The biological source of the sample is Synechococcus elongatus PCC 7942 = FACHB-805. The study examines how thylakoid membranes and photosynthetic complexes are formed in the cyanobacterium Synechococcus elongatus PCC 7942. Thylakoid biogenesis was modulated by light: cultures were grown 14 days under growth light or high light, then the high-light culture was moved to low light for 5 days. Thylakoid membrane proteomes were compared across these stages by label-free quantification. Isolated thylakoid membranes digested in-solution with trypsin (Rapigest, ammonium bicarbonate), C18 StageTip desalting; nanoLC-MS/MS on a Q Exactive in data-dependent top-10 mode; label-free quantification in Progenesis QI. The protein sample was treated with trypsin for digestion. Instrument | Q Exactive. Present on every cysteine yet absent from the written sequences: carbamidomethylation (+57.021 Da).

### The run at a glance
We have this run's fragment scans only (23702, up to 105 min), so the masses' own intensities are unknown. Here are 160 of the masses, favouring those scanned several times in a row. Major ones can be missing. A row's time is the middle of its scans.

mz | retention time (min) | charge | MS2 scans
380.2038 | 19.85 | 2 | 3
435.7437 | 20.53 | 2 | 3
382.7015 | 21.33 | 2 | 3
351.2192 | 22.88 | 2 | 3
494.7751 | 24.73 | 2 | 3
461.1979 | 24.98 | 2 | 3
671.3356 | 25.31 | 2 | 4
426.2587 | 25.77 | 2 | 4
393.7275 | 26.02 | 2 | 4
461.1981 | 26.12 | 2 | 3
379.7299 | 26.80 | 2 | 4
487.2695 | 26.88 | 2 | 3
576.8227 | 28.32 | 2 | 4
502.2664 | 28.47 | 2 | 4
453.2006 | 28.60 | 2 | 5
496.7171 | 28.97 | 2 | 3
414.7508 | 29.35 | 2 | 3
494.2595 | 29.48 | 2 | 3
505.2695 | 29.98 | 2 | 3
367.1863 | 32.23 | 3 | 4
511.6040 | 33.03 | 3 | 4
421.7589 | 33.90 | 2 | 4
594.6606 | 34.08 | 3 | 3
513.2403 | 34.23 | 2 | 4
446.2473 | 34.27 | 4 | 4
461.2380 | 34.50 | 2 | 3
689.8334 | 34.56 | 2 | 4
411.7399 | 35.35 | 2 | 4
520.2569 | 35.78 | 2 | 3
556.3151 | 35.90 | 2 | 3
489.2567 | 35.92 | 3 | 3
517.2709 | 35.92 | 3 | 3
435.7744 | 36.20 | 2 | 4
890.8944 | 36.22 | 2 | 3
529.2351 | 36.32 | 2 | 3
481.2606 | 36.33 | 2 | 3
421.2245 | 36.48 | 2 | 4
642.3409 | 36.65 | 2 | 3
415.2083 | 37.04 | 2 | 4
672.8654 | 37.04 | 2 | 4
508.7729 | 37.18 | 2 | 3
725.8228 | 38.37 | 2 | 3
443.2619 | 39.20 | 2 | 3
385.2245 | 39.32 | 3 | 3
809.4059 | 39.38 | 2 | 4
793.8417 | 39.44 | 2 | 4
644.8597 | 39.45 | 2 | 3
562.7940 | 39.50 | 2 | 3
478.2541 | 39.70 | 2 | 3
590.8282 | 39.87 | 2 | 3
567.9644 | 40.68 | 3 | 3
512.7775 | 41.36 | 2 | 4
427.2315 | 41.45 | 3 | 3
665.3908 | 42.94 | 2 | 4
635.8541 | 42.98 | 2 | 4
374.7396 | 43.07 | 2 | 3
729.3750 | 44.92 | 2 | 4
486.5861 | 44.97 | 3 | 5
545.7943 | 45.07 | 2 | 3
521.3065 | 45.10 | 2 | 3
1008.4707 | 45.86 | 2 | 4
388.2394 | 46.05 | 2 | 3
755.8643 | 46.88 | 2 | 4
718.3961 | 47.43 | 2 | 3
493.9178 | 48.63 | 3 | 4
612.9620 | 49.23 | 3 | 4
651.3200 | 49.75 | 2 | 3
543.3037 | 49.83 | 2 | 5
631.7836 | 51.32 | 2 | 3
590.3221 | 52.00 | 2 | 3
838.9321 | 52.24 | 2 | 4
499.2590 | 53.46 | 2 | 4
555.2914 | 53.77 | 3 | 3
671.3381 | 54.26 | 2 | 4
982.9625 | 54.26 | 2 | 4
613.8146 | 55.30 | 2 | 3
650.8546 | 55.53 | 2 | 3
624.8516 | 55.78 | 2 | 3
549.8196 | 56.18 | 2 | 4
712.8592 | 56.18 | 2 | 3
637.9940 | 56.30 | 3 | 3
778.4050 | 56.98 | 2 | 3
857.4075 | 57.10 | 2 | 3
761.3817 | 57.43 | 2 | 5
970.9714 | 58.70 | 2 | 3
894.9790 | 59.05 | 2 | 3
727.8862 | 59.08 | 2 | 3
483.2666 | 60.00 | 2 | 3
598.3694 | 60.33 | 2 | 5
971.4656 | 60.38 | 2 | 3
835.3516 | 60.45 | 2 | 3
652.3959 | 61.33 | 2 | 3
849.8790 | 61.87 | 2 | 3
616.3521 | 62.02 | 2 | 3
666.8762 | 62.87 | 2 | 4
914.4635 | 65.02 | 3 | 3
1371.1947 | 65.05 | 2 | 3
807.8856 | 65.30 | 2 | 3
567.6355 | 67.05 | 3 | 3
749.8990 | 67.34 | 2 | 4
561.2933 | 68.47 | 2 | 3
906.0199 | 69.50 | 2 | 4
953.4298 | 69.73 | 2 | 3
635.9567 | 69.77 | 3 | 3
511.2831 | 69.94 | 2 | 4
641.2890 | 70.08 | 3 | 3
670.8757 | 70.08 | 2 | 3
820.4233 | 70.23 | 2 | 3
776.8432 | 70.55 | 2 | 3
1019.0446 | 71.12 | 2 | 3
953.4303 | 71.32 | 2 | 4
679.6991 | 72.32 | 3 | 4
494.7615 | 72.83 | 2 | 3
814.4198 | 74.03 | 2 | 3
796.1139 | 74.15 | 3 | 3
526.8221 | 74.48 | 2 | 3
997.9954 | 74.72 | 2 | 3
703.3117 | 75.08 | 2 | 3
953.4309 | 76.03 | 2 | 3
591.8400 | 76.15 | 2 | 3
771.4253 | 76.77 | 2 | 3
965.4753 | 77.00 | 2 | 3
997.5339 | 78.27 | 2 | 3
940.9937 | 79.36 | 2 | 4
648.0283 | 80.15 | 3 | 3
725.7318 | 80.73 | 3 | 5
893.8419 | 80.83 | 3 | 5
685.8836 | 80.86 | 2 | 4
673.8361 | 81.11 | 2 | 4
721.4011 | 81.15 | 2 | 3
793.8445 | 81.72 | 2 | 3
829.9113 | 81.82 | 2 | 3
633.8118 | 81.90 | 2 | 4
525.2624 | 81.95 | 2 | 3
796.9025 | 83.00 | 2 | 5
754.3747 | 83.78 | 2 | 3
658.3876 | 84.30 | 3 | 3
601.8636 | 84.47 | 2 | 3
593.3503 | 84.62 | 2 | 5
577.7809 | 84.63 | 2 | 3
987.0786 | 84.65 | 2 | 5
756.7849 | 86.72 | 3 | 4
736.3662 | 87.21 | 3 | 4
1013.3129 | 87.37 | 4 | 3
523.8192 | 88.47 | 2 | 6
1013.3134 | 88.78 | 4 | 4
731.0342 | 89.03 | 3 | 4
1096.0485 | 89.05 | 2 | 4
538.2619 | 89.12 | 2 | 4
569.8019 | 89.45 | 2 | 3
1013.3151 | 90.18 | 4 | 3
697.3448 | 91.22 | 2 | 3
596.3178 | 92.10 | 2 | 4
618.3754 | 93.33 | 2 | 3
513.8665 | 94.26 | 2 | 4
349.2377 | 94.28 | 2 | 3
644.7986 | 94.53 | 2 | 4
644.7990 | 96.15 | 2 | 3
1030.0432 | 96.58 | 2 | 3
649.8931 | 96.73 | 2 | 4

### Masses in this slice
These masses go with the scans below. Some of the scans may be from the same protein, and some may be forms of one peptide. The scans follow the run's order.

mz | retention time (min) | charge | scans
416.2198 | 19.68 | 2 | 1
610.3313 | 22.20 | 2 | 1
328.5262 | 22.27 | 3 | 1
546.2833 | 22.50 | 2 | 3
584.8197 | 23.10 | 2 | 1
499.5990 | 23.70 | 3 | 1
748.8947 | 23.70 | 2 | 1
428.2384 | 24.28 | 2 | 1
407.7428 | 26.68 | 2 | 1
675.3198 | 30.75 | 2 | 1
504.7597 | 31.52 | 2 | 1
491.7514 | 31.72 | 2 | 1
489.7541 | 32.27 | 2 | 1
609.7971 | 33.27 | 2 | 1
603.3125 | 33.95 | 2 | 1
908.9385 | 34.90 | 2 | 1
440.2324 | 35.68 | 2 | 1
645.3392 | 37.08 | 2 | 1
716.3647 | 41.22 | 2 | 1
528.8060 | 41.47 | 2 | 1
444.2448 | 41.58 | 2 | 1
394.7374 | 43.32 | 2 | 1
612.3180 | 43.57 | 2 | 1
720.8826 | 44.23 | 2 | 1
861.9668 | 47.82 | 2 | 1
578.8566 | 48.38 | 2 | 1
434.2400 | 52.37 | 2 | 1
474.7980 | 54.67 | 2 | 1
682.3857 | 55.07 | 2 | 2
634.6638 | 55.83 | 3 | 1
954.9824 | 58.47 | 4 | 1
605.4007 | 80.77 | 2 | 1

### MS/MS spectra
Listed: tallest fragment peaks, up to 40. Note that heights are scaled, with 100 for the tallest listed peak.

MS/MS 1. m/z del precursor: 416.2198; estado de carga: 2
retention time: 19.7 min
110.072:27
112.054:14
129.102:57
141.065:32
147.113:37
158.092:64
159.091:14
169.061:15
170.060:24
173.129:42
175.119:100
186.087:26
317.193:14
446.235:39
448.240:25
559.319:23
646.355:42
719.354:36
Candidates:
1. NASIEAAR: 0.99
Marked peaks: 158.092 -> a2; 169.061 -> b2-NH3; 175.119 -> y1; 186.087 -> b2; 317.193 -> y3; 446.235 -> y4; 559.319 -> y5; 646.355 -> y6

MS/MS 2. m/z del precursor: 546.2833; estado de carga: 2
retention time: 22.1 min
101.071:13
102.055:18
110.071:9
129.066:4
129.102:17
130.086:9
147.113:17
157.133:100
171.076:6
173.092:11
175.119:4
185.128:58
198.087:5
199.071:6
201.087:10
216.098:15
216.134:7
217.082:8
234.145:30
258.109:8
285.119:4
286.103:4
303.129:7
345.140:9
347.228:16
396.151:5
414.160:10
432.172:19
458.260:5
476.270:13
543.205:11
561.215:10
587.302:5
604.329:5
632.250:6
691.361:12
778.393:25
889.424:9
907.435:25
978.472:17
Candidates:
1. LAESSQEISK: 0.99
Marked peaks: 101.071 -> Q immonium; 102.055 -> E immonium; 129.102 -> y1-H2O; 130.086 -> y1-NH3; 147.113 -> y1; 157.133 -> a2; 173.092 -> int(AE-CO); 185.128 -> b2; 198.087 -> int(SQ-H2O); 199.071 -> int(ES-H2O); 201.087 -> int(AE); 216.098 -> int(SQ); 216.134 -> y2-H2O; 217.082 -> int(ES); 234.145 -> y2; 258.109 -> int(QE); 285.119 -> int(SSQ-H2O); 303.129 -> int(SSQ); 345.140 -> int(SQE); 347.228 -> y3; 432.172 -> int(ESSQ); 458.260 -> y4-H2O; 476.270 -> y4; 587.302 -> y5-NH3; 604.329 -> y5; 691.361 -> y6; 778.393 -> y7; 889.424 -> y8-H2O; 907.435 -> y8; 978.472 -> y9

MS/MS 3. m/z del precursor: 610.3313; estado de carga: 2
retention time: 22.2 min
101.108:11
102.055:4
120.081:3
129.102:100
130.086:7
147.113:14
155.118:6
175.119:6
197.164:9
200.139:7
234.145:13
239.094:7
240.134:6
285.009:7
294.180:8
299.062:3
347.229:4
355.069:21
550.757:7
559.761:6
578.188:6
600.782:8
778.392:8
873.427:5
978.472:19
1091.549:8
Relative to scan 2, this peptide measures about 128.10 Da heavier. Recurring here: scan 2's y1, y2, y3, y7 and y9.
Candidates:
1. KLAESSQEISK: 0.99
Marked peaks: 101.108 -> a1; 102.055 -> E immonium; 129.102 -> y1-H2O; 130.086 -> y1-NH3; 147.113 -> y1; 234.145 -> y2; 347.229 -> y3; 778.392 -> y7; 873.427 -> b8; 978.472 -> y9; 1091.549 -> y10

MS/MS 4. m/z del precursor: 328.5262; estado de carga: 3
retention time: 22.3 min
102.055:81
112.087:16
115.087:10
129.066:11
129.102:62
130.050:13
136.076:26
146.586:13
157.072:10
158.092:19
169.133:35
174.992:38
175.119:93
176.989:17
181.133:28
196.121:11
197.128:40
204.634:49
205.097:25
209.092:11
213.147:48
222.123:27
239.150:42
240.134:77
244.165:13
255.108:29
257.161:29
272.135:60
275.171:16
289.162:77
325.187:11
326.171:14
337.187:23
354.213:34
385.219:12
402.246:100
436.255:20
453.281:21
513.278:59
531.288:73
Candidates:
1. KQPVELNR: 0.99
Marked peaks: 102.055 -> E immonium; 112.087 -> R-NH3 immonium; 158.092 -> y1-NH3; 169.133 -> int(PV-CO); 175.119 -> y1; 197.128 -> int(PV); 239.150 -> b2-H2O; 240.134 -> b2-NH3; 257.161 -> b2; 272.135 -> y2-NH3; 289.162 -> y2; 325.187 -> int(QPV); 326.171 -> int(PVE); 337.187 -> b3-NH3; 354.213 -> b3; 385.219 -> y3-NH3; 402.246 -> y3; 436.255 -> b4-NH3; 453.281 -> b4; 513.278 -> y4-H2O; 531.288 -> y4

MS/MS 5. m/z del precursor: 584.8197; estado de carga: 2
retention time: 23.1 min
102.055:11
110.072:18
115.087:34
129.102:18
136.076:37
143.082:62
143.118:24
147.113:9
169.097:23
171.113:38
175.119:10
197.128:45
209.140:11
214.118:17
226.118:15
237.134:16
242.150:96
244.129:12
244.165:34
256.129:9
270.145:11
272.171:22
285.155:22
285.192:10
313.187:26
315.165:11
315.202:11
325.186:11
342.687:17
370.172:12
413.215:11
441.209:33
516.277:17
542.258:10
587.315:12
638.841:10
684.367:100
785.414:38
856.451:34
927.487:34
Candidates:
1. AAVAATPASNAPK: 0.99
Marked peaks: 115.087 -> a2; 129.102 -> y1-H2O; 143.082 -> b2; 143.118 -> int(AV-CO); 147.113 -> y1; 169.097 -> int(PA); 171.113 -> int(AV); 226.118 -> int(AAT-H2O); 242.150 -> b3; 244.129 -> int(AAT); 244.165 -> y2; 256.129 -> int(PAS); 270.145 -> int(ATP); 285.155 -> y6-H2O(2+); 285.192 -> a4; 313.187 -> b4; 315.202 -> y3; 342.687 -> y7(2+); 370.172 -> int(PASN); 441.209 -> int(PASNA); 516.277 -> y5; 587.315 -> y6; 684.367 -> y7; 785.414 -> y8; 856.451 -> y9; 927.487 -> y10

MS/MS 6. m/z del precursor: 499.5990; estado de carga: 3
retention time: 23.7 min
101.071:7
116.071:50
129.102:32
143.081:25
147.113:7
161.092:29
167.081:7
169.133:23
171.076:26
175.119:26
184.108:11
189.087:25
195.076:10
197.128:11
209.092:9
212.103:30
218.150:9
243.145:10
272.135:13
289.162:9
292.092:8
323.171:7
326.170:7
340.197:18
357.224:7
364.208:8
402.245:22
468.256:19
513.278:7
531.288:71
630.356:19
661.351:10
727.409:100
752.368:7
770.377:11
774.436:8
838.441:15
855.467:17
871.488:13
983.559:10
Relative to scan 4, the neutral mass is about 513.22 Da heavier. Shared peaks include scan 4's y1, y2, y3 and y4. Moved by the same mass: that scan's b2 to 770.377 (b7 here).
Candidates:
1. STNPNKQPVELNR: 0.99
Marked peaks: 101.071 -> Q immonium; 161.092 -> a2; 169.133 -> int(PV-CO); 171.076 -> b2-H2O; 175.119 -> y1; 184.108 -> int(NP-CO); 189.087 -> b2; 197.128 -> int(PV); 212.103 -> int(NP); 243.145 -> int(NK); 272.135 -> y2-NH3; 289.162 -> y2; 326.170 -> int(PVE); 340.197 -> int(PNK); 364.208 -> y6(2+); 402.245 -> y3; 468.256 -> int(PNKQ); 513.278 -> y4-H2O; 531.288 -> y4; 630.356 -> y5; 727.409 -> y6; 752.368 -> b7-H2O; 770.377 -> b7; 838.441 -> y7-NH3; 855.467 -> y7; 983.559 -> y8

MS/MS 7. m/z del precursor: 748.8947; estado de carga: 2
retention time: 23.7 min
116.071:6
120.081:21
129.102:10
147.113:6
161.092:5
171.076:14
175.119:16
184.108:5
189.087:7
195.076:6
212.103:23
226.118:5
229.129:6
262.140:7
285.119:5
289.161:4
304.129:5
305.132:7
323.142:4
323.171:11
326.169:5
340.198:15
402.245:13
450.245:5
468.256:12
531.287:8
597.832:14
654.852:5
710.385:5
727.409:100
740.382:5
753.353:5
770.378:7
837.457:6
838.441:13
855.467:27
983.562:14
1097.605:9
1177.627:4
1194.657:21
Same neutral mass as scan 6, in a different charge state and at about the same time. Shared peaks include that scan's b7, y1, y2, y3, y4, y6, y7 and y8.
Candidates:
1. STNPNKQPVELNR: 0.99
Marked peaks: 161.092 -> a2; 171.076 -> b2-H2O; 175.119 -> y1; 184.108 -> int(NP-CO); 189.087 -> b2; 212.103 -> int(NP); 226.118 -> int(QP); 285.119 -> b3-H2O; 289.161 -> y2; 326.169 -> int(PVE); 340.198 -> int(PNK); 402.245 -> y3; 468.256 -> int(PNKQ); 531.287 -> y4; 597.832 -> y10(2+); 654.852 -> y11(2+); 710.385 -> y6-NH3; 727.409 -> y6; 740.382 -> precursor-NH3(2+); 753.353 -> b7-NH3; 770.378 -> b7; 837.457 -> y7-H2O; 838.441 -> y7-NH3; 855.467 -> y7; 983.562 -> y8; 1097.605 -> y9; 1177.627 -> y10-NH3; 1194.657 -> y10

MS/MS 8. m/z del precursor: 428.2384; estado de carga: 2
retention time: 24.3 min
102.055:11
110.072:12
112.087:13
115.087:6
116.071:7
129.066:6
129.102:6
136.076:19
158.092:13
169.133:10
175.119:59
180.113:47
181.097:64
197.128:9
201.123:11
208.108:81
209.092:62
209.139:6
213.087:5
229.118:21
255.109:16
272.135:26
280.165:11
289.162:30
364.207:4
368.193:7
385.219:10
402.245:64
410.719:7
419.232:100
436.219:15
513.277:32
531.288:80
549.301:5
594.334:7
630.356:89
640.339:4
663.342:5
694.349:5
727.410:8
Against scan 4, the neutral mass is about 128.09 Da lighter. The peaks in common include that scan's y1, y2, y3 and y4.
Candidates:
1. QPVELNR: 0.99
Marked peaks: 102.055 -> E immonium; 112.087 -> R-NH3 immonium; 158.092 -> y1-NH3; 169.133 -> int(PV-CO); 175.119 -> y1; 197.128 -> int(PV); 201.123 -> int(VE-CO); 208.108 -> b2-H2O; 209.092 -> b2-NH3; 229.118 -> int(VE); 272.135 -> y2-NH3; 289.162 -> y2; 364.207 -> y6(2+); 385.219 -> y3-NH3; 402.245 -> y3; 419.232 -> precursor-H2O(2+); 436.219 -> b4-H2O; 513.277 -> y4-H2O; 531.288 -> y4; 549.301 -> b5-H2O; 630.356 -> y5; 663.342 -> b6-H2O; 727.410 -> y6

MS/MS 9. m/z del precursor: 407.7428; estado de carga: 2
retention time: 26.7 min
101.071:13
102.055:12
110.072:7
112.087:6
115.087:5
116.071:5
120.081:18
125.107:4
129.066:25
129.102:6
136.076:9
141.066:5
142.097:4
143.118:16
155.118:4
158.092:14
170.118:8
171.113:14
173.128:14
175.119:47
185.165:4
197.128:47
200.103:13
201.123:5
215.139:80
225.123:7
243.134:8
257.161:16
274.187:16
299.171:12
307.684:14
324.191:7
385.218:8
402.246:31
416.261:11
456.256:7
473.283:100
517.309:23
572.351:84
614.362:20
Candidates:
1. EIVAQVR: 0.98
Marked peaks: 101.071 -> Q immonium; 102.055 -> a1; 112.087 -> R-NH3 immonium; 143.118 -> int(VA-CO); 158.092 -> y1-NH3; 171.113 -> int(VA); 175.119 -> y1; 200.103 -> int(AQ); 215.139 -> a2; 225.123 -> b2-H2O; 243.134 -> b2; 257.161 -> y2-NH3; 274.187 -> y2; 299.171 -> int(VAQ); 324.191 -> b3-H2O; 385.218 -> y3-NH3; 402.246 -> y3; 456.256 -> y4-NH3; 473.283 -> y4; 572.351 -> y5

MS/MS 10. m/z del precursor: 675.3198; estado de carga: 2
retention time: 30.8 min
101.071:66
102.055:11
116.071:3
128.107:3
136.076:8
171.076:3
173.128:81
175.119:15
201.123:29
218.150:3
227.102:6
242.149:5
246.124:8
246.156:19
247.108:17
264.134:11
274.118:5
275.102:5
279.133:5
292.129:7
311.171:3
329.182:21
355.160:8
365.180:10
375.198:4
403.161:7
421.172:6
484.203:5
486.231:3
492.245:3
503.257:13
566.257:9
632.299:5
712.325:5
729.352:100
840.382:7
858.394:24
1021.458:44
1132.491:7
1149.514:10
Candidates:
1. SLQYEPEQEAR: 0.99
Marked peaks: 101.071 -> Q immonium; 102.055 -> E immonium; 136.076 -> Y immonium; 173.128 -> a2; 175.119 -> y1; 201.123 -> b2; 227.102 -> int(EP); 242.149 -> int(LQ); 246.156 -> y2; 264.134 -> int(QY-CO); 292.129 -> int(QY); 311.171 -> b3-H2O; 329.182 -> b3; 355.160 -> int(PEQ); 365.180 -> y6(2+); 375.198 -> y3; 403.161 -> int(QYE-H2O); 421.172 -> int(QYE); 484.203 -> int(EPEQ); 486.231 -> y4-NH3; 492.245 -> b4; 503.257 -> y4; 566.257 -> y9-H2O(2+); 632.299 -> y5; 712.325 -> y6-NH3; 729.352 -> y6; 840.382 -> y7-H2O; 858.394 -> y7; 1021.458 -> y8; 1132.491 -> y9-NH3; 1149.514 -> y9

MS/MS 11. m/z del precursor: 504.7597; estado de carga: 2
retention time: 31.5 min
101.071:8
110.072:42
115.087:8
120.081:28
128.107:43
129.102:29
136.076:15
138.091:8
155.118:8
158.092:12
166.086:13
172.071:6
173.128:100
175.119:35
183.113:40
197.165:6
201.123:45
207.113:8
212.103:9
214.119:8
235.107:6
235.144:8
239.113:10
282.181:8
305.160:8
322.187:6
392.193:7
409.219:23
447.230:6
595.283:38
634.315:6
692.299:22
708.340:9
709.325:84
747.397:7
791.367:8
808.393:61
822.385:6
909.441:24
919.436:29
Candidates:
1. VTVNGESFR: 0.99
Marked peaks: 120.081 -> F immonium; 158.092 -> y1-NH3; 172.071 -> int(NG); 173.128 -> a2; 175.119 -> y1; 183.113 -> b2-H2O; 201.123 -> b2; 207.113 -> int(SF-CO); 214.119 -> int(VN); 235.107 -> int(SF); 282.181 -> b3-H2O; 305.160 -> y2-NH3; 322.187 -> y2; 392.193 -> y3-NH3; 409.219 -> y3; 595.283 -> y5; 692.299 -> y6-NH3; 709.325 -> y6; 791.367 -> y7-NH3; 808.393 -> y7; 909.441 -> y8

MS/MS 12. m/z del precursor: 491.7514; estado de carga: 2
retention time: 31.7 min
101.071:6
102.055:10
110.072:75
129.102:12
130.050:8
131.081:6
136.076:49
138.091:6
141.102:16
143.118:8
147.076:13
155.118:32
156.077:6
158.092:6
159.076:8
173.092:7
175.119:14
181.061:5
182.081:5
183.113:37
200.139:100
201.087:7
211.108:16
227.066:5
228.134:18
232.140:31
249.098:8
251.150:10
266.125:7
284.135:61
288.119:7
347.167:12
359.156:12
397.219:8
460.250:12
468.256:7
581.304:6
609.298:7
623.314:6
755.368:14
Candidates:
1. NLSAEALHQ: 0.99
Marked peaks: 101.071 -> Q immonium; 102.055 -> E immonium; 110.072 -> H immonium; 130.050 -> y1-NH3; 131.081 -> int(SA-CO); 147.076 -> y1; 159.076 -> int(SA); 173.092 -> int(AE-CO); 200.139 -> a2; 201.087 -> int(AE); 211.108 -> b2-NH3; 228.134 -> b2; 251.150 -> int(LH); 266.125 -> y2-H2O; 284.135 -> y2; 288.119 -> int(SAE); 359.156 -> int(SAEA); 397.219 -> y3; 468.256 -> y4; 755.368 -> y7

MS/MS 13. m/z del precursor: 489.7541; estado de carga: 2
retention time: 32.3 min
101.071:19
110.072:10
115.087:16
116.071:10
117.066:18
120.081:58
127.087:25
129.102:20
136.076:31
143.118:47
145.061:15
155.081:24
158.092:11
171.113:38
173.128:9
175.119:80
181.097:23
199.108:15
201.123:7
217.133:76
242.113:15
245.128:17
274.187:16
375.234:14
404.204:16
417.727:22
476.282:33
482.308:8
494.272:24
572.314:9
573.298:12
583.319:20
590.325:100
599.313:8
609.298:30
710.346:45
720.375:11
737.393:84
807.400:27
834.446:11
Candidates:
1. SGPFNTTVR: 0.99
Marked peaks: 117.066 -> a2; 120.081 -> F immonium; 127.087 -> int(GP-CO); 145.061 -> b2; 155.081 -> int(GP); 158.092 -> y1-NH3; 173.128 -> int(TV-CO); 175.119 -> y1; 201.123 -> int(TV); 217.133 -> int(PF-CO); 242.113 -> b3; 245.128 -> int(PF); 274.187 -> y2; 375.234 -> y3; 417.727 -> y7(2+); 476.282 -> y4; 572.314 -> y5-H2O; 573.298 -> y5-NH3; 590.325 -> y5; 737.393 -> y6; 834.446 -> y7

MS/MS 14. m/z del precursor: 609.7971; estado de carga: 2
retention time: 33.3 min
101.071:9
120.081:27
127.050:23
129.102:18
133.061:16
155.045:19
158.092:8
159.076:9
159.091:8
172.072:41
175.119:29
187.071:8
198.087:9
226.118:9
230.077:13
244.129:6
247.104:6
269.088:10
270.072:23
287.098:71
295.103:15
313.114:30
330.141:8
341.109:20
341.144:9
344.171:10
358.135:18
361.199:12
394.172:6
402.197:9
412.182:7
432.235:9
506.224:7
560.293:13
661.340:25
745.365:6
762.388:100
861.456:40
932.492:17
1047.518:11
Candidates:
1. GNDAVTTQAWR: 0.99
Marked peaks: 101.071 -> Q immonium; 155.045 -> b2-NH3; 158.092 -> y1-NH3; 159.076 -> int(DA-CO); 159.091 -> W immonium; 172.072 -> b2; 175.119 -> y1; 187.071 -> int(DA); 230.077 -> int(ND); 269.088 -> b3-H2O; 270.072 -> b3-NH3; 287.098 -> b3; 330.141 -> a4; 341.109 -> b4-NH3; 344.171 -> y2-NH3; 358.135 -> b4; 361.199 -> y2; 402.197 -> int(TTQA); 432.235 -> y3; 560.293 -> y4; 661.340 -> y5; 745.365 -> y6-NH3; 762.388 -> y6; 861.456 -> y7; 932.492 -> y8; 1047.518 -> y9

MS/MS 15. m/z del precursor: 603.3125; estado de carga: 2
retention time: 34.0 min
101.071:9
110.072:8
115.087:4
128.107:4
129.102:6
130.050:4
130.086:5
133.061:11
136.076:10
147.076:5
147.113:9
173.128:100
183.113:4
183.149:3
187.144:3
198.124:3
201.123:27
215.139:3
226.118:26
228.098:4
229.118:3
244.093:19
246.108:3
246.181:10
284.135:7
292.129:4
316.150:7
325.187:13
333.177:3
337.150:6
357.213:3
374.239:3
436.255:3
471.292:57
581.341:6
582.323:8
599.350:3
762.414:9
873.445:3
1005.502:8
Candidates:
1. SLDQYQPQVK: 0.99
Marked peaks: 101.071 -> Q immonium; 129.102 -> y1-H2O; 130.086 -> y1-NH3; 136.076 -> Y immonium; 147.113 -> y1; 173.128 -> a2; 183.113 -> b2-H2O; 198.124 -> int(QP-CO); 201.123 -> b2; 226.118 -> int(QP); 229.118 -> int(LD); 244.093 -> int(DQ); 246.181 -> y2; 292.129 -> int(QY); 316.150 -> b3; 325.187 -> int(PQV); 357.213 -> y3-NH3; 374.239 -> y3; 471.292 -> y4; 582.323 -> y5-NH3; 599.350 -> y5; 762.414 -> y6; 873.445 -> y7-NH3; 1005.502 -> y8

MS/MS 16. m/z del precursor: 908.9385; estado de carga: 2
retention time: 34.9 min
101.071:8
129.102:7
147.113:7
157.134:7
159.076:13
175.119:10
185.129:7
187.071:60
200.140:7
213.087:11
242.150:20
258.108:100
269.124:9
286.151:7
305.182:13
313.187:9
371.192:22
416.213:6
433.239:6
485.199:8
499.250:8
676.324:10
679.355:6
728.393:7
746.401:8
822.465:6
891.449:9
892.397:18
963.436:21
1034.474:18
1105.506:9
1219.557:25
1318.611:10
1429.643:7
Candidates:
1. DAALQVNAAATDNEQSAK: 0.99
Marked peaks: 101.071 -> Q immonium; 129.102 -> y1-H2O; 147.113 -> y1; 157.134 -> int(AL-CO); 159.076 -> a2; 185.129 -> int(AL); 187.071 -> b2; 200.140 -> y2-H2O; 242.150 -> int(LQ); 258.108 -> b3; 305.182 -> y3; 313.187 -> int(ALQ); 371.192 -> b4; 416.213 -> y4-NH3; 433.239 -> y4; 499.250 -> b5; 676.324 -> y6; 892.397 -> y8; 963.436 -> y9; 1034.474 -> y10; 1105.506 -> y11; 1219.557 -> y12; 1318.611 -> y13; 1429.643 -> y14-NH3

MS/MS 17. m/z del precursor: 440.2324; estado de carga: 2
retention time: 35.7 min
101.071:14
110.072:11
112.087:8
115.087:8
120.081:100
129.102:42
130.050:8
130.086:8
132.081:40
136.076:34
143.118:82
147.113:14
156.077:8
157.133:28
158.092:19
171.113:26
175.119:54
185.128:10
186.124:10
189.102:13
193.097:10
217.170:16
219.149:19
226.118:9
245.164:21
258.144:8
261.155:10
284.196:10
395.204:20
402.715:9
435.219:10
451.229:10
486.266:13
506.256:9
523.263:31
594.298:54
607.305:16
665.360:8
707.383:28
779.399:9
Candidates: no reliable match
Some peaks fit a peptide that may have been co-isolated: GLLAQGYR (2+, m/z 439.25): 171.113 -> b2; 175.119 -> y1; 284.196 -> b3; 395.204 -> y3; 523.263 -> y4; 594.298 -> y5; 707.383 -> y6

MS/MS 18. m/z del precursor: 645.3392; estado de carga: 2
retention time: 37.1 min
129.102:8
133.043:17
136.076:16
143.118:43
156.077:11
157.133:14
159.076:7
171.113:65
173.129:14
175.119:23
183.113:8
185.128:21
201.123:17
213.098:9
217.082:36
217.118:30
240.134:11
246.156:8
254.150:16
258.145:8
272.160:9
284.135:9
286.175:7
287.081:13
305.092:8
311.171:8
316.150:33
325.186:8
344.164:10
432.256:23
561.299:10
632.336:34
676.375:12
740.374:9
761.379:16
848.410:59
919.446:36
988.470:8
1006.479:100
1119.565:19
Candidates:
1. VAISASEAESVAR: 0.99
Marked peaks: 143.118 -> a2; 157.133 -> int(AI-CO); 159.076 -> int(SA); 171.113 -> b2; 173.129 -> int(IS-CO); 175.119 -> y1; 183.113 -> int(IS-H2O); 185.128 -> int(AI); 201.123 -> int(IS); 217.082 -> int(SE); 240.134 -> int(SVA-H2O); 246.156 -> y2; 254.150 -> int(AIS-H2O); 258.145 -> int(SVA); 272.160 -> int(AIS); 316.150 -> int(ESV); 432.256 -> y4; 561.299 -> y5; 632.336 -> y6; 761.379 -> y7; 848.410 -> y8; 919.446 -> y9; 988.470 -> y10-H2O; 1006.479 -> y10; 1119.565 -> y11

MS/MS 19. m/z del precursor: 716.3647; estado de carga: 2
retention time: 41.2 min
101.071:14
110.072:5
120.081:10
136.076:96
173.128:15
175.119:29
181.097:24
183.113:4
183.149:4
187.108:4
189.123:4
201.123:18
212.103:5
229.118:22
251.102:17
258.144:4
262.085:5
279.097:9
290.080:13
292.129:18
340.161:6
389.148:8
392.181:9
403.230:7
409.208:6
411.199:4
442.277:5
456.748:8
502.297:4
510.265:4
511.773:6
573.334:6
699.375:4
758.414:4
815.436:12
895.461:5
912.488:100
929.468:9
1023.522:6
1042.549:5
Candidates:
1. IDYQPGGQAVLDR: 0.99
Marked peaks: 101.071 -> Q immonium; 136.076 -> Y immonium; 175.119 -> y1; 201.123 -> a2; 212.103 -> int(PGG); 229.118 -> b2; 251.102 -> int(DY-CO); 279.097 -> int(DY); 292.129 -> int(YQ); 340.161 -> int(QPGG); 392.181 -> b3; 403.230 -> y3; 411.199 -> int(PGGQA); 456.748 -> y9(2+); 502.297 -> y4; 510.265 -> int(PGGQAV); 511.773 -> y10-H2O(2+); 573.334 -> y5; 758.414 -> y7; 815.436 -> y8; 895.461 -> y9-NH3; 912.488 -> y9; 1023.522 -> y10-NH3

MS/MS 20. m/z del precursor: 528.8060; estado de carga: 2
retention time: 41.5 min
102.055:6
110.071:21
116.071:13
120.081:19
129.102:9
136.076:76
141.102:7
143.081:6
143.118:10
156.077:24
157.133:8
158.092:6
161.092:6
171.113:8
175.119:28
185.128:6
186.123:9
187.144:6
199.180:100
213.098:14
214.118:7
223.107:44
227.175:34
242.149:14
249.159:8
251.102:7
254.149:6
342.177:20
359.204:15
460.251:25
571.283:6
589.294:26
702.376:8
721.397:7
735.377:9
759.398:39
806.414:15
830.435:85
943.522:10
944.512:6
Candidates:
1. LLAGLETPSR: 0.99
Marked peaks: 102.055 -> E immonium; 143.118 -> int(GL-CO); 157.133 -> int(LA-CO); 158.092 -> y1-NH3; 171.113 -> int(GL); 175.119 -> y1; 185.128 -> int(LA); 199.180 -> a2; 227.175 -> b2; 242.149 -> int(LAG); 342.177 -> y3-NH3; 359.204 -> y3; 460.251 -> y4; 571.283 -> y5-H2O; 589.294 -> y5; 702.376 -> y6; 759.398 -> y7; 830.435 -> y8; 943.522 -> y9

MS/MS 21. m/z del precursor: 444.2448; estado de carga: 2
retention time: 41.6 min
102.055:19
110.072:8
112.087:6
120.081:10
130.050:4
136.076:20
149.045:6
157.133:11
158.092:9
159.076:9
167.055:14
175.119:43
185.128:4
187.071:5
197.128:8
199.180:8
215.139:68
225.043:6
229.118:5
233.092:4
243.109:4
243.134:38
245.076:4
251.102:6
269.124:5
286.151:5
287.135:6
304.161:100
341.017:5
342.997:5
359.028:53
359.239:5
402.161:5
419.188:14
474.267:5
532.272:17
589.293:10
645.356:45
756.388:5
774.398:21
Candidates:
1. LELLDER: 0.99
Marked peaks: 102.055 -> E immonium; 112.087 -> R-NH3 immonium; 158.092 -> y1-NH3; 175.119 -> y1; 215.139 -> a2; 229.118 -> int(LD); 243.134 -> b2; 245.076 -> int(DE); 286.151 -> y2-H2O; 287.135 -> y2-NH3; 304.161 -> y2; 402.161 -> y3-NH3; 419.188 -> y3; 532.272 -> y4; 645.356 -> y5; 756.388 -> y6-H2O; 774.398 -> y6

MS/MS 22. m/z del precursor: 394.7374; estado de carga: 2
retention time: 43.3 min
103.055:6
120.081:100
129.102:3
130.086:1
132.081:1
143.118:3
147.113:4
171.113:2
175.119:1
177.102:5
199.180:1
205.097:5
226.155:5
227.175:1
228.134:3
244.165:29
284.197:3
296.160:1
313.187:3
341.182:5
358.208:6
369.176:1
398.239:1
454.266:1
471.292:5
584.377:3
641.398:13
Candidates:
1. FGLLNPK: 0.99
Marked peaks: 120.081 -> F immonium; 129.102 -> y1-H2O; 130.086 -> y1-NH3; 143.118 -> int(GL-CO); 147.113 -> y1; 171.113 -> int(GL); 177.102 -> a2; 199.180 -> int(LL-CO); 205.097 -> b2; 226.155 -> y2-H2O; 227.175 -> int(LL); 228.134 -> int(LN); 244.165 -> y2; 284.197 -> int(GLL); 341.182 -> y3-NH3; 358.208 -> y3; 398.239 -> int(GLLN); 454.266 -> y4-NH3; 471.292 -> y4; 584.377 -> y5; 641.398 -> y6

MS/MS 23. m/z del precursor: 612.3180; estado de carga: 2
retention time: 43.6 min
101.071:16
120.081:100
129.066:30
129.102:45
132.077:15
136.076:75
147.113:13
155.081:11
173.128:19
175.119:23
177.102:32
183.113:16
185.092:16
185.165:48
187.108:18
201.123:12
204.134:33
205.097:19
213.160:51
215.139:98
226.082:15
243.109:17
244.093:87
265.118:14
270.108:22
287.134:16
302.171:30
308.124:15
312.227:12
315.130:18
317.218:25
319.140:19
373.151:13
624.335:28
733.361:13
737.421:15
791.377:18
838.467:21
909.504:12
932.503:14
Candidates:
1. AGDAATISGYLGK: 0.99
Marked peaks: 101.071 -> a2; 129.066 -> b2; 129.102 -> y1-H2O; 136.076 -> Y immonium; 147.113 -> y1; 187.108 -> y2-NH3; 204.134 -> y2; 226.082 -> b3-H2O; 244.093 -> b3; 287.134 -> a4; 302.171 -> int(TIS); 308.124 -> int(SGY); 315.130 -> b4; 317.218 -> y3; 624.335 -> y6; 737.421 -> y7; 838.467 -> y8; 909.504 -> y9

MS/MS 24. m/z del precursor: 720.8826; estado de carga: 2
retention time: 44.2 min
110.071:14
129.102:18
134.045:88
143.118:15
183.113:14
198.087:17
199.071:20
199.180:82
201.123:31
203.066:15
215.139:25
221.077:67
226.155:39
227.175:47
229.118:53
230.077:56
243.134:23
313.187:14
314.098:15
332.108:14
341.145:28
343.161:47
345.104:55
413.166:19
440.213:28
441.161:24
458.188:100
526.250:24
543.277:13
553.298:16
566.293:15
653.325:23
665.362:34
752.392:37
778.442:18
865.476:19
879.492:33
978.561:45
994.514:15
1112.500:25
Candidates:
1. ILSPKPDQVIESD: 0.85
2. another sequence or form: 0.15
Marked peaks: 134.045 -> y1; 199.180 -> a2; 203.066 -> y2-H2O; 221.077 -> y2; 227.175 -> b2; 313.187 -> int(SPK); 332.108 -> y3-H2O; 341.145 -> int(PDQ); 343.161 -> int(DQV); 440.213 -> int(PDQV); 553.298 -> int(PDQVI); 566.293 -> int(PKPDQ); 665.362 -> int(PKPDQV); 879.492 -> b8; 978.561 -> b9

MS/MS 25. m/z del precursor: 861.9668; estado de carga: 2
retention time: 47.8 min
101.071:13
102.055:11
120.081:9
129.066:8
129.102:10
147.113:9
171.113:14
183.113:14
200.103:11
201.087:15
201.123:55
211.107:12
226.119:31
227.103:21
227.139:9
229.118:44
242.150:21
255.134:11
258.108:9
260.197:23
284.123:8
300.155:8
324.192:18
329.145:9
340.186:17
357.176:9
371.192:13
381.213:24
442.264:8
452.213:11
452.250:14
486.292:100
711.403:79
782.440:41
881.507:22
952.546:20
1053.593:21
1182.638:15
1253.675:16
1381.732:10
Candidates:
1. EVLGAAETAVAPQPELK: 0.99
Marked peaks: 101.071 -> Q immonium; 102.055 -> a1; 129.066 -> int(GA); 129.102 -> y1-H2O; 147.113 -> y1; 171.113 -> int(LG); 200.103 -> int(GAA); 201.087 -> int(AE); 201.123 -> a2; 211.107 -> b2-H2O; 226.119 -> int(PQ); 227.103 -> int(PE); 229.118 -> b2; 242.150 -> int(LGA); 260.197 -> y2; 324.192 -> b3-H2O; 329.145 -> int(GAAE); 340.186 -> int(PEL); 381.213 -> b4-H2O; 452.213 -> int(PQPE); 452.250 -> b5-H2O; 486.292 -> y4; 711.403 -> y6; 782.440 -> y7; 881.507 -> y8; 952.546 -> y9; 1053.593 -> y10; 1182.638 -> y11; 1253.675 -> y12; 1381.732 -> y14

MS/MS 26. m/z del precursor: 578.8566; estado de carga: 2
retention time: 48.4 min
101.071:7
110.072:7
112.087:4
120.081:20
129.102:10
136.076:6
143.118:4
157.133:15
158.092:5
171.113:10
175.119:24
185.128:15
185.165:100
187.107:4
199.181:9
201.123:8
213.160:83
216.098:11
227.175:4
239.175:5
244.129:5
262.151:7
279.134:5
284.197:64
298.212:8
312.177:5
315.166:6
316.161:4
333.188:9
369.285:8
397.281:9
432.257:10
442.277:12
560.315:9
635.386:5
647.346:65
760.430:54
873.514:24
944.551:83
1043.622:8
Candidates:
1. IVALISQVASR: 0.99
Marked peaks: 101.071 -> Q immonium; 112.087 -> R-NH3 immonium; 143.118 -> int(VA-CO); 157.133 -> int(AL-CO); 158.092 -> y1-NH3; 171.113 -> int(VA); 175.119 -> y1; 185.128 -> int(AL); 185.165 -> a2; 199.181 -> int(LI-CO); 201.123 -> int(IS); 213.160 -> b2; 216.098 -> int(SQ); 227.175 -> int(LI); 262.151 -> y2; 284.197 -> b3; 298.212 -> int(ALI); 315.166 -> int(SQV); 316.161 -> y3-NH3; 333.188 -> y3; 369.285 -> a4; 397.281 -> b4; 432.257 -> y4; 560.315 -> y5; 647.346 -> y6; 760.430 -> y7; 873.514 -> y8; 944.551 -> y9; 1043.622 -> y10

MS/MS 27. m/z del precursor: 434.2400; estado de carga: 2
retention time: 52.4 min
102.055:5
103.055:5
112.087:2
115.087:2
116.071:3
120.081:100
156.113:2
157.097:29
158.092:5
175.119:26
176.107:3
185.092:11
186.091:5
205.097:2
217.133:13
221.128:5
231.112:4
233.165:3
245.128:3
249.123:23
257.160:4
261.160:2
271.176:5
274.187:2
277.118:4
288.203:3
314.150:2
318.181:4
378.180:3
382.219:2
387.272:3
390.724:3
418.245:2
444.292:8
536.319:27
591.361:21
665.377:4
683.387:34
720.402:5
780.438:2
Candidates:
1. SPFTFLR: 0.98
Marked peaks: 112.087 -> R-NH3 immonium; 120.081 -> F immonium; 157.097 -> a2; 158.092 -> y1-NH3; 175.119 -> y1; 185.092 -> b2; 217.133 -> int(PF-CO); 221.128 -> int(FT-CO); 231.112 -> int(FT-H2O); 233.165 -> int(FL-CO); 245.128 -> int(PF); 249.123 -> int(FT); 261.160 -> int(FL); 271.176 -> y2-NH3; 288.203 -> y2; 314.150 -> b3-H2O; 390.724 -> y6(2+); 418.245 -> y3-NH3; 536.319 -> y4; 665.377 -> y5-H2O; 683.387 -> y5; 780.438 -> y6

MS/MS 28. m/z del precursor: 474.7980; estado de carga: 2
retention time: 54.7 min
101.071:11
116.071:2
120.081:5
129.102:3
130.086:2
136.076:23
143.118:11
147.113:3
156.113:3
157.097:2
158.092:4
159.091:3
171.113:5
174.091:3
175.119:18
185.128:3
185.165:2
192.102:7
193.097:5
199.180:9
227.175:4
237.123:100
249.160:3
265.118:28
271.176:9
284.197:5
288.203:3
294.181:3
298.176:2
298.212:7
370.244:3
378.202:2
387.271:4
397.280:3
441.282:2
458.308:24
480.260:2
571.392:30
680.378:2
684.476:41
Candidates:
1. TYLIAVLR: 0.99
Marked peaks: 136.076 -> Y immonium; 143.118 -> int(AV-CO); 158.092 -> y1-NH3; 171.113 -> int(AV); 175.119 -> y1; 185.128 -> int(IA); 199.180 -> int(LI-CO); 227.175 -> int(LI); 237.123 -> a2; 265.118 -> b2; 271.176 -> y2-NH3; 284.197 -> int(IAV); 288.203 -> y2; 298.212 -> int(LIA); 370.244 -> y3-NH3; 378.202 -> b3; 387.271 -> y3; 397.280 -> int(LIAV); 441.282 -> y4-NH3; 458.308 -> y4; 571.392 -> y5; 684.476 -> y6

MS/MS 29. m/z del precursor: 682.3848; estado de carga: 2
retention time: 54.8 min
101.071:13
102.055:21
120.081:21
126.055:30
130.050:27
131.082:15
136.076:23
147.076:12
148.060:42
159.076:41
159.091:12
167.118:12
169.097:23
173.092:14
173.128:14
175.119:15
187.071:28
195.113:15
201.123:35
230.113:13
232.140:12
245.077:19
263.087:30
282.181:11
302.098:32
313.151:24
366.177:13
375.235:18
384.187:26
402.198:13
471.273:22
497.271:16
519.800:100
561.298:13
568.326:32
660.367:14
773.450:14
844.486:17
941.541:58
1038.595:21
Candidates:
1. EVPPPALVADLSR: 0.99
Marked peaks: 102.055 -> a1; 159.076 -> int(AD-CO); 167.118 -> int(PP-CO); 169.097 -> int(PA); 175.119 -> y1; 187.071 -> int(AD); 195.113 -> int(PP); 201.123 -> a2; 282.181 -> int(PAL); 375.235 -> y3; 471.273 -> y9(2+); 519.800 -> y10(2+); 561.298 -> y5; 568.326 -> y11(2+); 660.367 -> y6; 773.450 -> y7; 844.486 -> y8; 941.541 -> y9; 1038.595 -> y10

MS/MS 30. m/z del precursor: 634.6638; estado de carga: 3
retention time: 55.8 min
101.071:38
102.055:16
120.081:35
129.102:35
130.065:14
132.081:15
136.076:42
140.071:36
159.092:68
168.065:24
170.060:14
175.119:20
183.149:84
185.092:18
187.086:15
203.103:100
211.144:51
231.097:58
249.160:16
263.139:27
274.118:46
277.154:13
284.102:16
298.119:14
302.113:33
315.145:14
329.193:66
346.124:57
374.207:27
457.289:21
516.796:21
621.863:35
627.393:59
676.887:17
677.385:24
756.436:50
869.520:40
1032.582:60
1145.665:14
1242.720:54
Candidates:
1. TEDWQPIYLEGLKPGR: 0.99
Marked peaks: 101.071 -> Q immonium; 102.055 -> E immonium; 136.076 -> Y immonium; 159.092 -> W immonium; 175.119 -> y1; 183.149 -> int(PI-CO); 203.103 -> a2; 211.144 -> int(PI); 231.097 -> b2; 249.160 -> int(IY-CO); 274.118 -> int(DW-CO); 277.154 -> int(IY); 302.113 -> int(DW); 315.145 -> int(WQ); 329.193 -> y3; 346.124 -> b3; 374.207 -> int(PIY); 457.289 -> y4; 516.796 -> y9(2+); 621.863 -> y11(2+); 627.393 -> y6; 676.887 -> y12-H2O(2+); 677.385 -> y12-NH3(2+); 756.436 -> y7; 869.520 -> y8; 1032.582 -> y9; 1145.665 -> y10; 1242.720 -> y11

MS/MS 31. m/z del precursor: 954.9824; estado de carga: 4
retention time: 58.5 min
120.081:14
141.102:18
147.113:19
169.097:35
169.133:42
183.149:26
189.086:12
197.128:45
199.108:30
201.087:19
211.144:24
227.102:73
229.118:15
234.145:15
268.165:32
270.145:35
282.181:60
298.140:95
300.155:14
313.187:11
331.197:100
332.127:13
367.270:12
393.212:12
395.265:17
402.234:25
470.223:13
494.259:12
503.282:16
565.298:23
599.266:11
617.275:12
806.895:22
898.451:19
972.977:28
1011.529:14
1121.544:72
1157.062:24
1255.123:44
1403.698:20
Candidates:
1. STVEAEPIALPEAPVAPAEPSTDREDVETALQTAPSK: 0.90
Marked peaks: 141.102 -> int(AP-CO); 147.113 -> y1; 169.097 -> int(AP); 169.133 -> int(PV-CO); 183.149 -> int(PI-CO); 189.086 -> b2; 197.128 -> int(PV); 199.108 -> int(EP-CO); 201.087 -> int(EA); 211.144 -> int(PI); 227.102 -> int(EP); 229.118 -> int(VE); 234.145 -> y2; 268.165 -> int(APV); 270.145 -> b3-H2O; 282.181 -> int(PIA); 298.140 -> int(AEP); 300.155 -> int(VEA); 313.187 -> y3-H2O; 331.197 -> y3; 395.265 -> int(PIAL); 402.234 -> y4; 470.223 -> b5-H2O; 494.259 -> int(PEAPV); 503.282 -> y5; 565.298 -> int(PEAPVA); 599.266 -> b6-H2O; 617.275 -> b6; 898.451 -> b9; 972.977 -> y18(2+); 1011.529 -> b10; 1121.544 -> y21(2+); 1157.062 -> y22(2+); 1255.123 -> y24(2+); 1403.698 -> y27(2+)

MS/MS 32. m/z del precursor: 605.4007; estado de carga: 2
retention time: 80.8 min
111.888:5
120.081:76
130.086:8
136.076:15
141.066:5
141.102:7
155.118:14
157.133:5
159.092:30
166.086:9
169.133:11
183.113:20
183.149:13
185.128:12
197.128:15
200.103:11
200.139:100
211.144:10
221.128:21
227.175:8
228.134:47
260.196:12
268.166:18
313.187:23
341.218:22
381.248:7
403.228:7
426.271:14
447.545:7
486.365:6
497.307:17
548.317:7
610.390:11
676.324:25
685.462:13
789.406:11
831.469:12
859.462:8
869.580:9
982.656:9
Candidates:
1. NLLAIAQLILK: 0.85
2. another sequence or form: 0.15
Marked peaks: 130.086 -> y1-NH3; 200.139 -> a2; 228.134 -> b2; 260.196 -> y2; 313.187 -> int(IAQ); 341.218 -> b3; 426.271 -> int(IAQL); 486.365 -> y4; 685.462 -> y6; 869.580 -> y8; 982.656 -> y9

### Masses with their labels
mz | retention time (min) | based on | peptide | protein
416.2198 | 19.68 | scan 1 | NASIEAAR | Methyl-accepting chemotaxis sensory transducer (Q31PH4)
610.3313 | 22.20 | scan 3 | KLAESSQEISK | Methyl-accepting chemotaxis sensory transducer (Q31PH4)
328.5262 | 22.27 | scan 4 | KQPVELNR | psbL
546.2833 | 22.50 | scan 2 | LAESSQEISK | Methyl-accepting chemotaxis sensory transducer (Q31PH4)
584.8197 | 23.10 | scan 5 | AAVAATPASNAPK | Methyl-accepting chemotaxis sensory transducer (Q31PH4)
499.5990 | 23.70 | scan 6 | STNPNKQPVELNR | psbL
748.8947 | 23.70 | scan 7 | STNPNKQPVELNR | psbL
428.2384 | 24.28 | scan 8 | QPVELNR | psbL
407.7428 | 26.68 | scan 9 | EIVAQVR | Methyl-accepting chemotaxis sensory transducer (Q31PH4)
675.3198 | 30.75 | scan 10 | SLQYEPEQEAR | ATPase (Q31PM9)
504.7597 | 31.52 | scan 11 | VTVNGESFR | FHA domain containing protein (Q31LI9)
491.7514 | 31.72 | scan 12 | NLSAEALHQ | Methyl-accepting chemotaxis sensory transducer (Q31PH4)
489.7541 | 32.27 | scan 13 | SGPFNTTVR | FHA domain containing protein (Q31LI9)
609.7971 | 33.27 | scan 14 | GNDAVTTQAWR | Slr0613 protein (Q31N37)
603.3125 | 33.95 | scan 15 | SLDQYQPQVK | FHA domain containing protein (Q31LI9)
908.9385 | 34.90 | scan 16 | DAALQVNAAATDNEQSAK | Methyl-accepting chemotaxis sensory transducer (Q31PH4)
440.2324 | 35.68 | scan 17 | no label | -
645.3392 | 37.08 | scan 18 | VAISASEAESVAR | Methyl-accepting chemotaxis sensory transducer (Q31PH4)
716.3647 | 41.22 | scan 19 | IDYQPGGQAVLDR | FHA domain containing protein (Q31LI9)
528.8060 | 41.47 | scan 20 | LLAGLETPSR | ATPase (Q31PM9)
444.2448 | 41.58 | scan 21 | LELLDER | FHA domain containing protein (Q31LI9)
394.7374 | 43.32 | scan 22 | FGLLNPK | Slr0613 protein (Q31N37)
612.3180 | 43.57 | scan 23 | AGDAATISGYLGK | DUF2252 domain-containing protein (Q31N35)
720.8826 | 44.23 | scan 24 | ILSPKPDQVIESD | FHA domain containing protein (Q31LI9)
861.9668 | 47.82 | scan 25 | EVLGAAETAVAPQPELK | Methyl-accepting chemotaxis sensory transducer (Q31PH4)
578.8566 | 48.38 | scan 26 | IVALISQVASR | Methyl-accepting chemotaxis sensory transducer (Q31PH4)
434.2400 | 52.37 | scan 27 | SPFTFLR | DUF2252 domain-containing protein (Q31N35)
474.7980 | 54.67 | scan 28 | TYLIAVLR | Slr0613 protein (Q31N37)
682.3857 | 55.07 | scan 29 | EVPPPALVADLSR | FHA domain containing protein (Q31LI9)
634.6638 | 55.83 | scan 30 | TEDWQPIYLEGLKPGR | FHA domain containing protein (Q31LI9)
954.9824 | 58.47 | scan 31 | STVEAEPIALPEAPVAPAEPSTDREDVETALQTAPSK | FHA domain containing protein (Q31LI9)
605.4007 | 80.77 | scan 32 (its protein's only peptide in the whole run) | NLLAIAQLILK | L-aspartate oxidase (Q31M08) (rests on one peptide)

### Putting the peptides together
- Scans 1, 2, 3, 5, 9, 12, 16, 18, 25 and 26: 10 peptides of Methyl-accepting chemotaxis sensory transducer (Synpcc7942_1015, Q31PH4). These scans cover residues 296-312, 353-365, 551-584, 605-617, 653-674 and 681-688 of its 839 residues.
- Scans 4, 6, 7 and 8: 3 peptides of Photosystem II reaction center protein L (psbL, Q8KPP1). These scans cover residues 5-17 of its 40 residues.
- Scans 10 and 20: 2 peptides of ATPase (Synpcc7942_0960, Q31PM9). These scans cover residues 79-88 and 154-164 of its 417 residues.
- Scans 11, 13, 15, 19, 21, 24, 29, 30 and 31: 9 peptides of FHA domain containing protein (Synpcc7942_2050, Q31LI9). These scans cover residues 97-132, 271-295, 300-306, 311-319, 321-333 and 428-464 of its 487 residues.
- Scans 14, 22 and 28: 3 peptides of Slr0613 protein (Synpcc7942_1502, Q31N37). These scans cover residues 18-25, 60-66 and 159-169 of its 186 residues.
- Scans 23 and 27: 2 peptides of DUF2252 domain-containing protein (Synpcc7942_1504, Q31N35). These scans cover residues 75-81 and 407-419 of its 462 residues.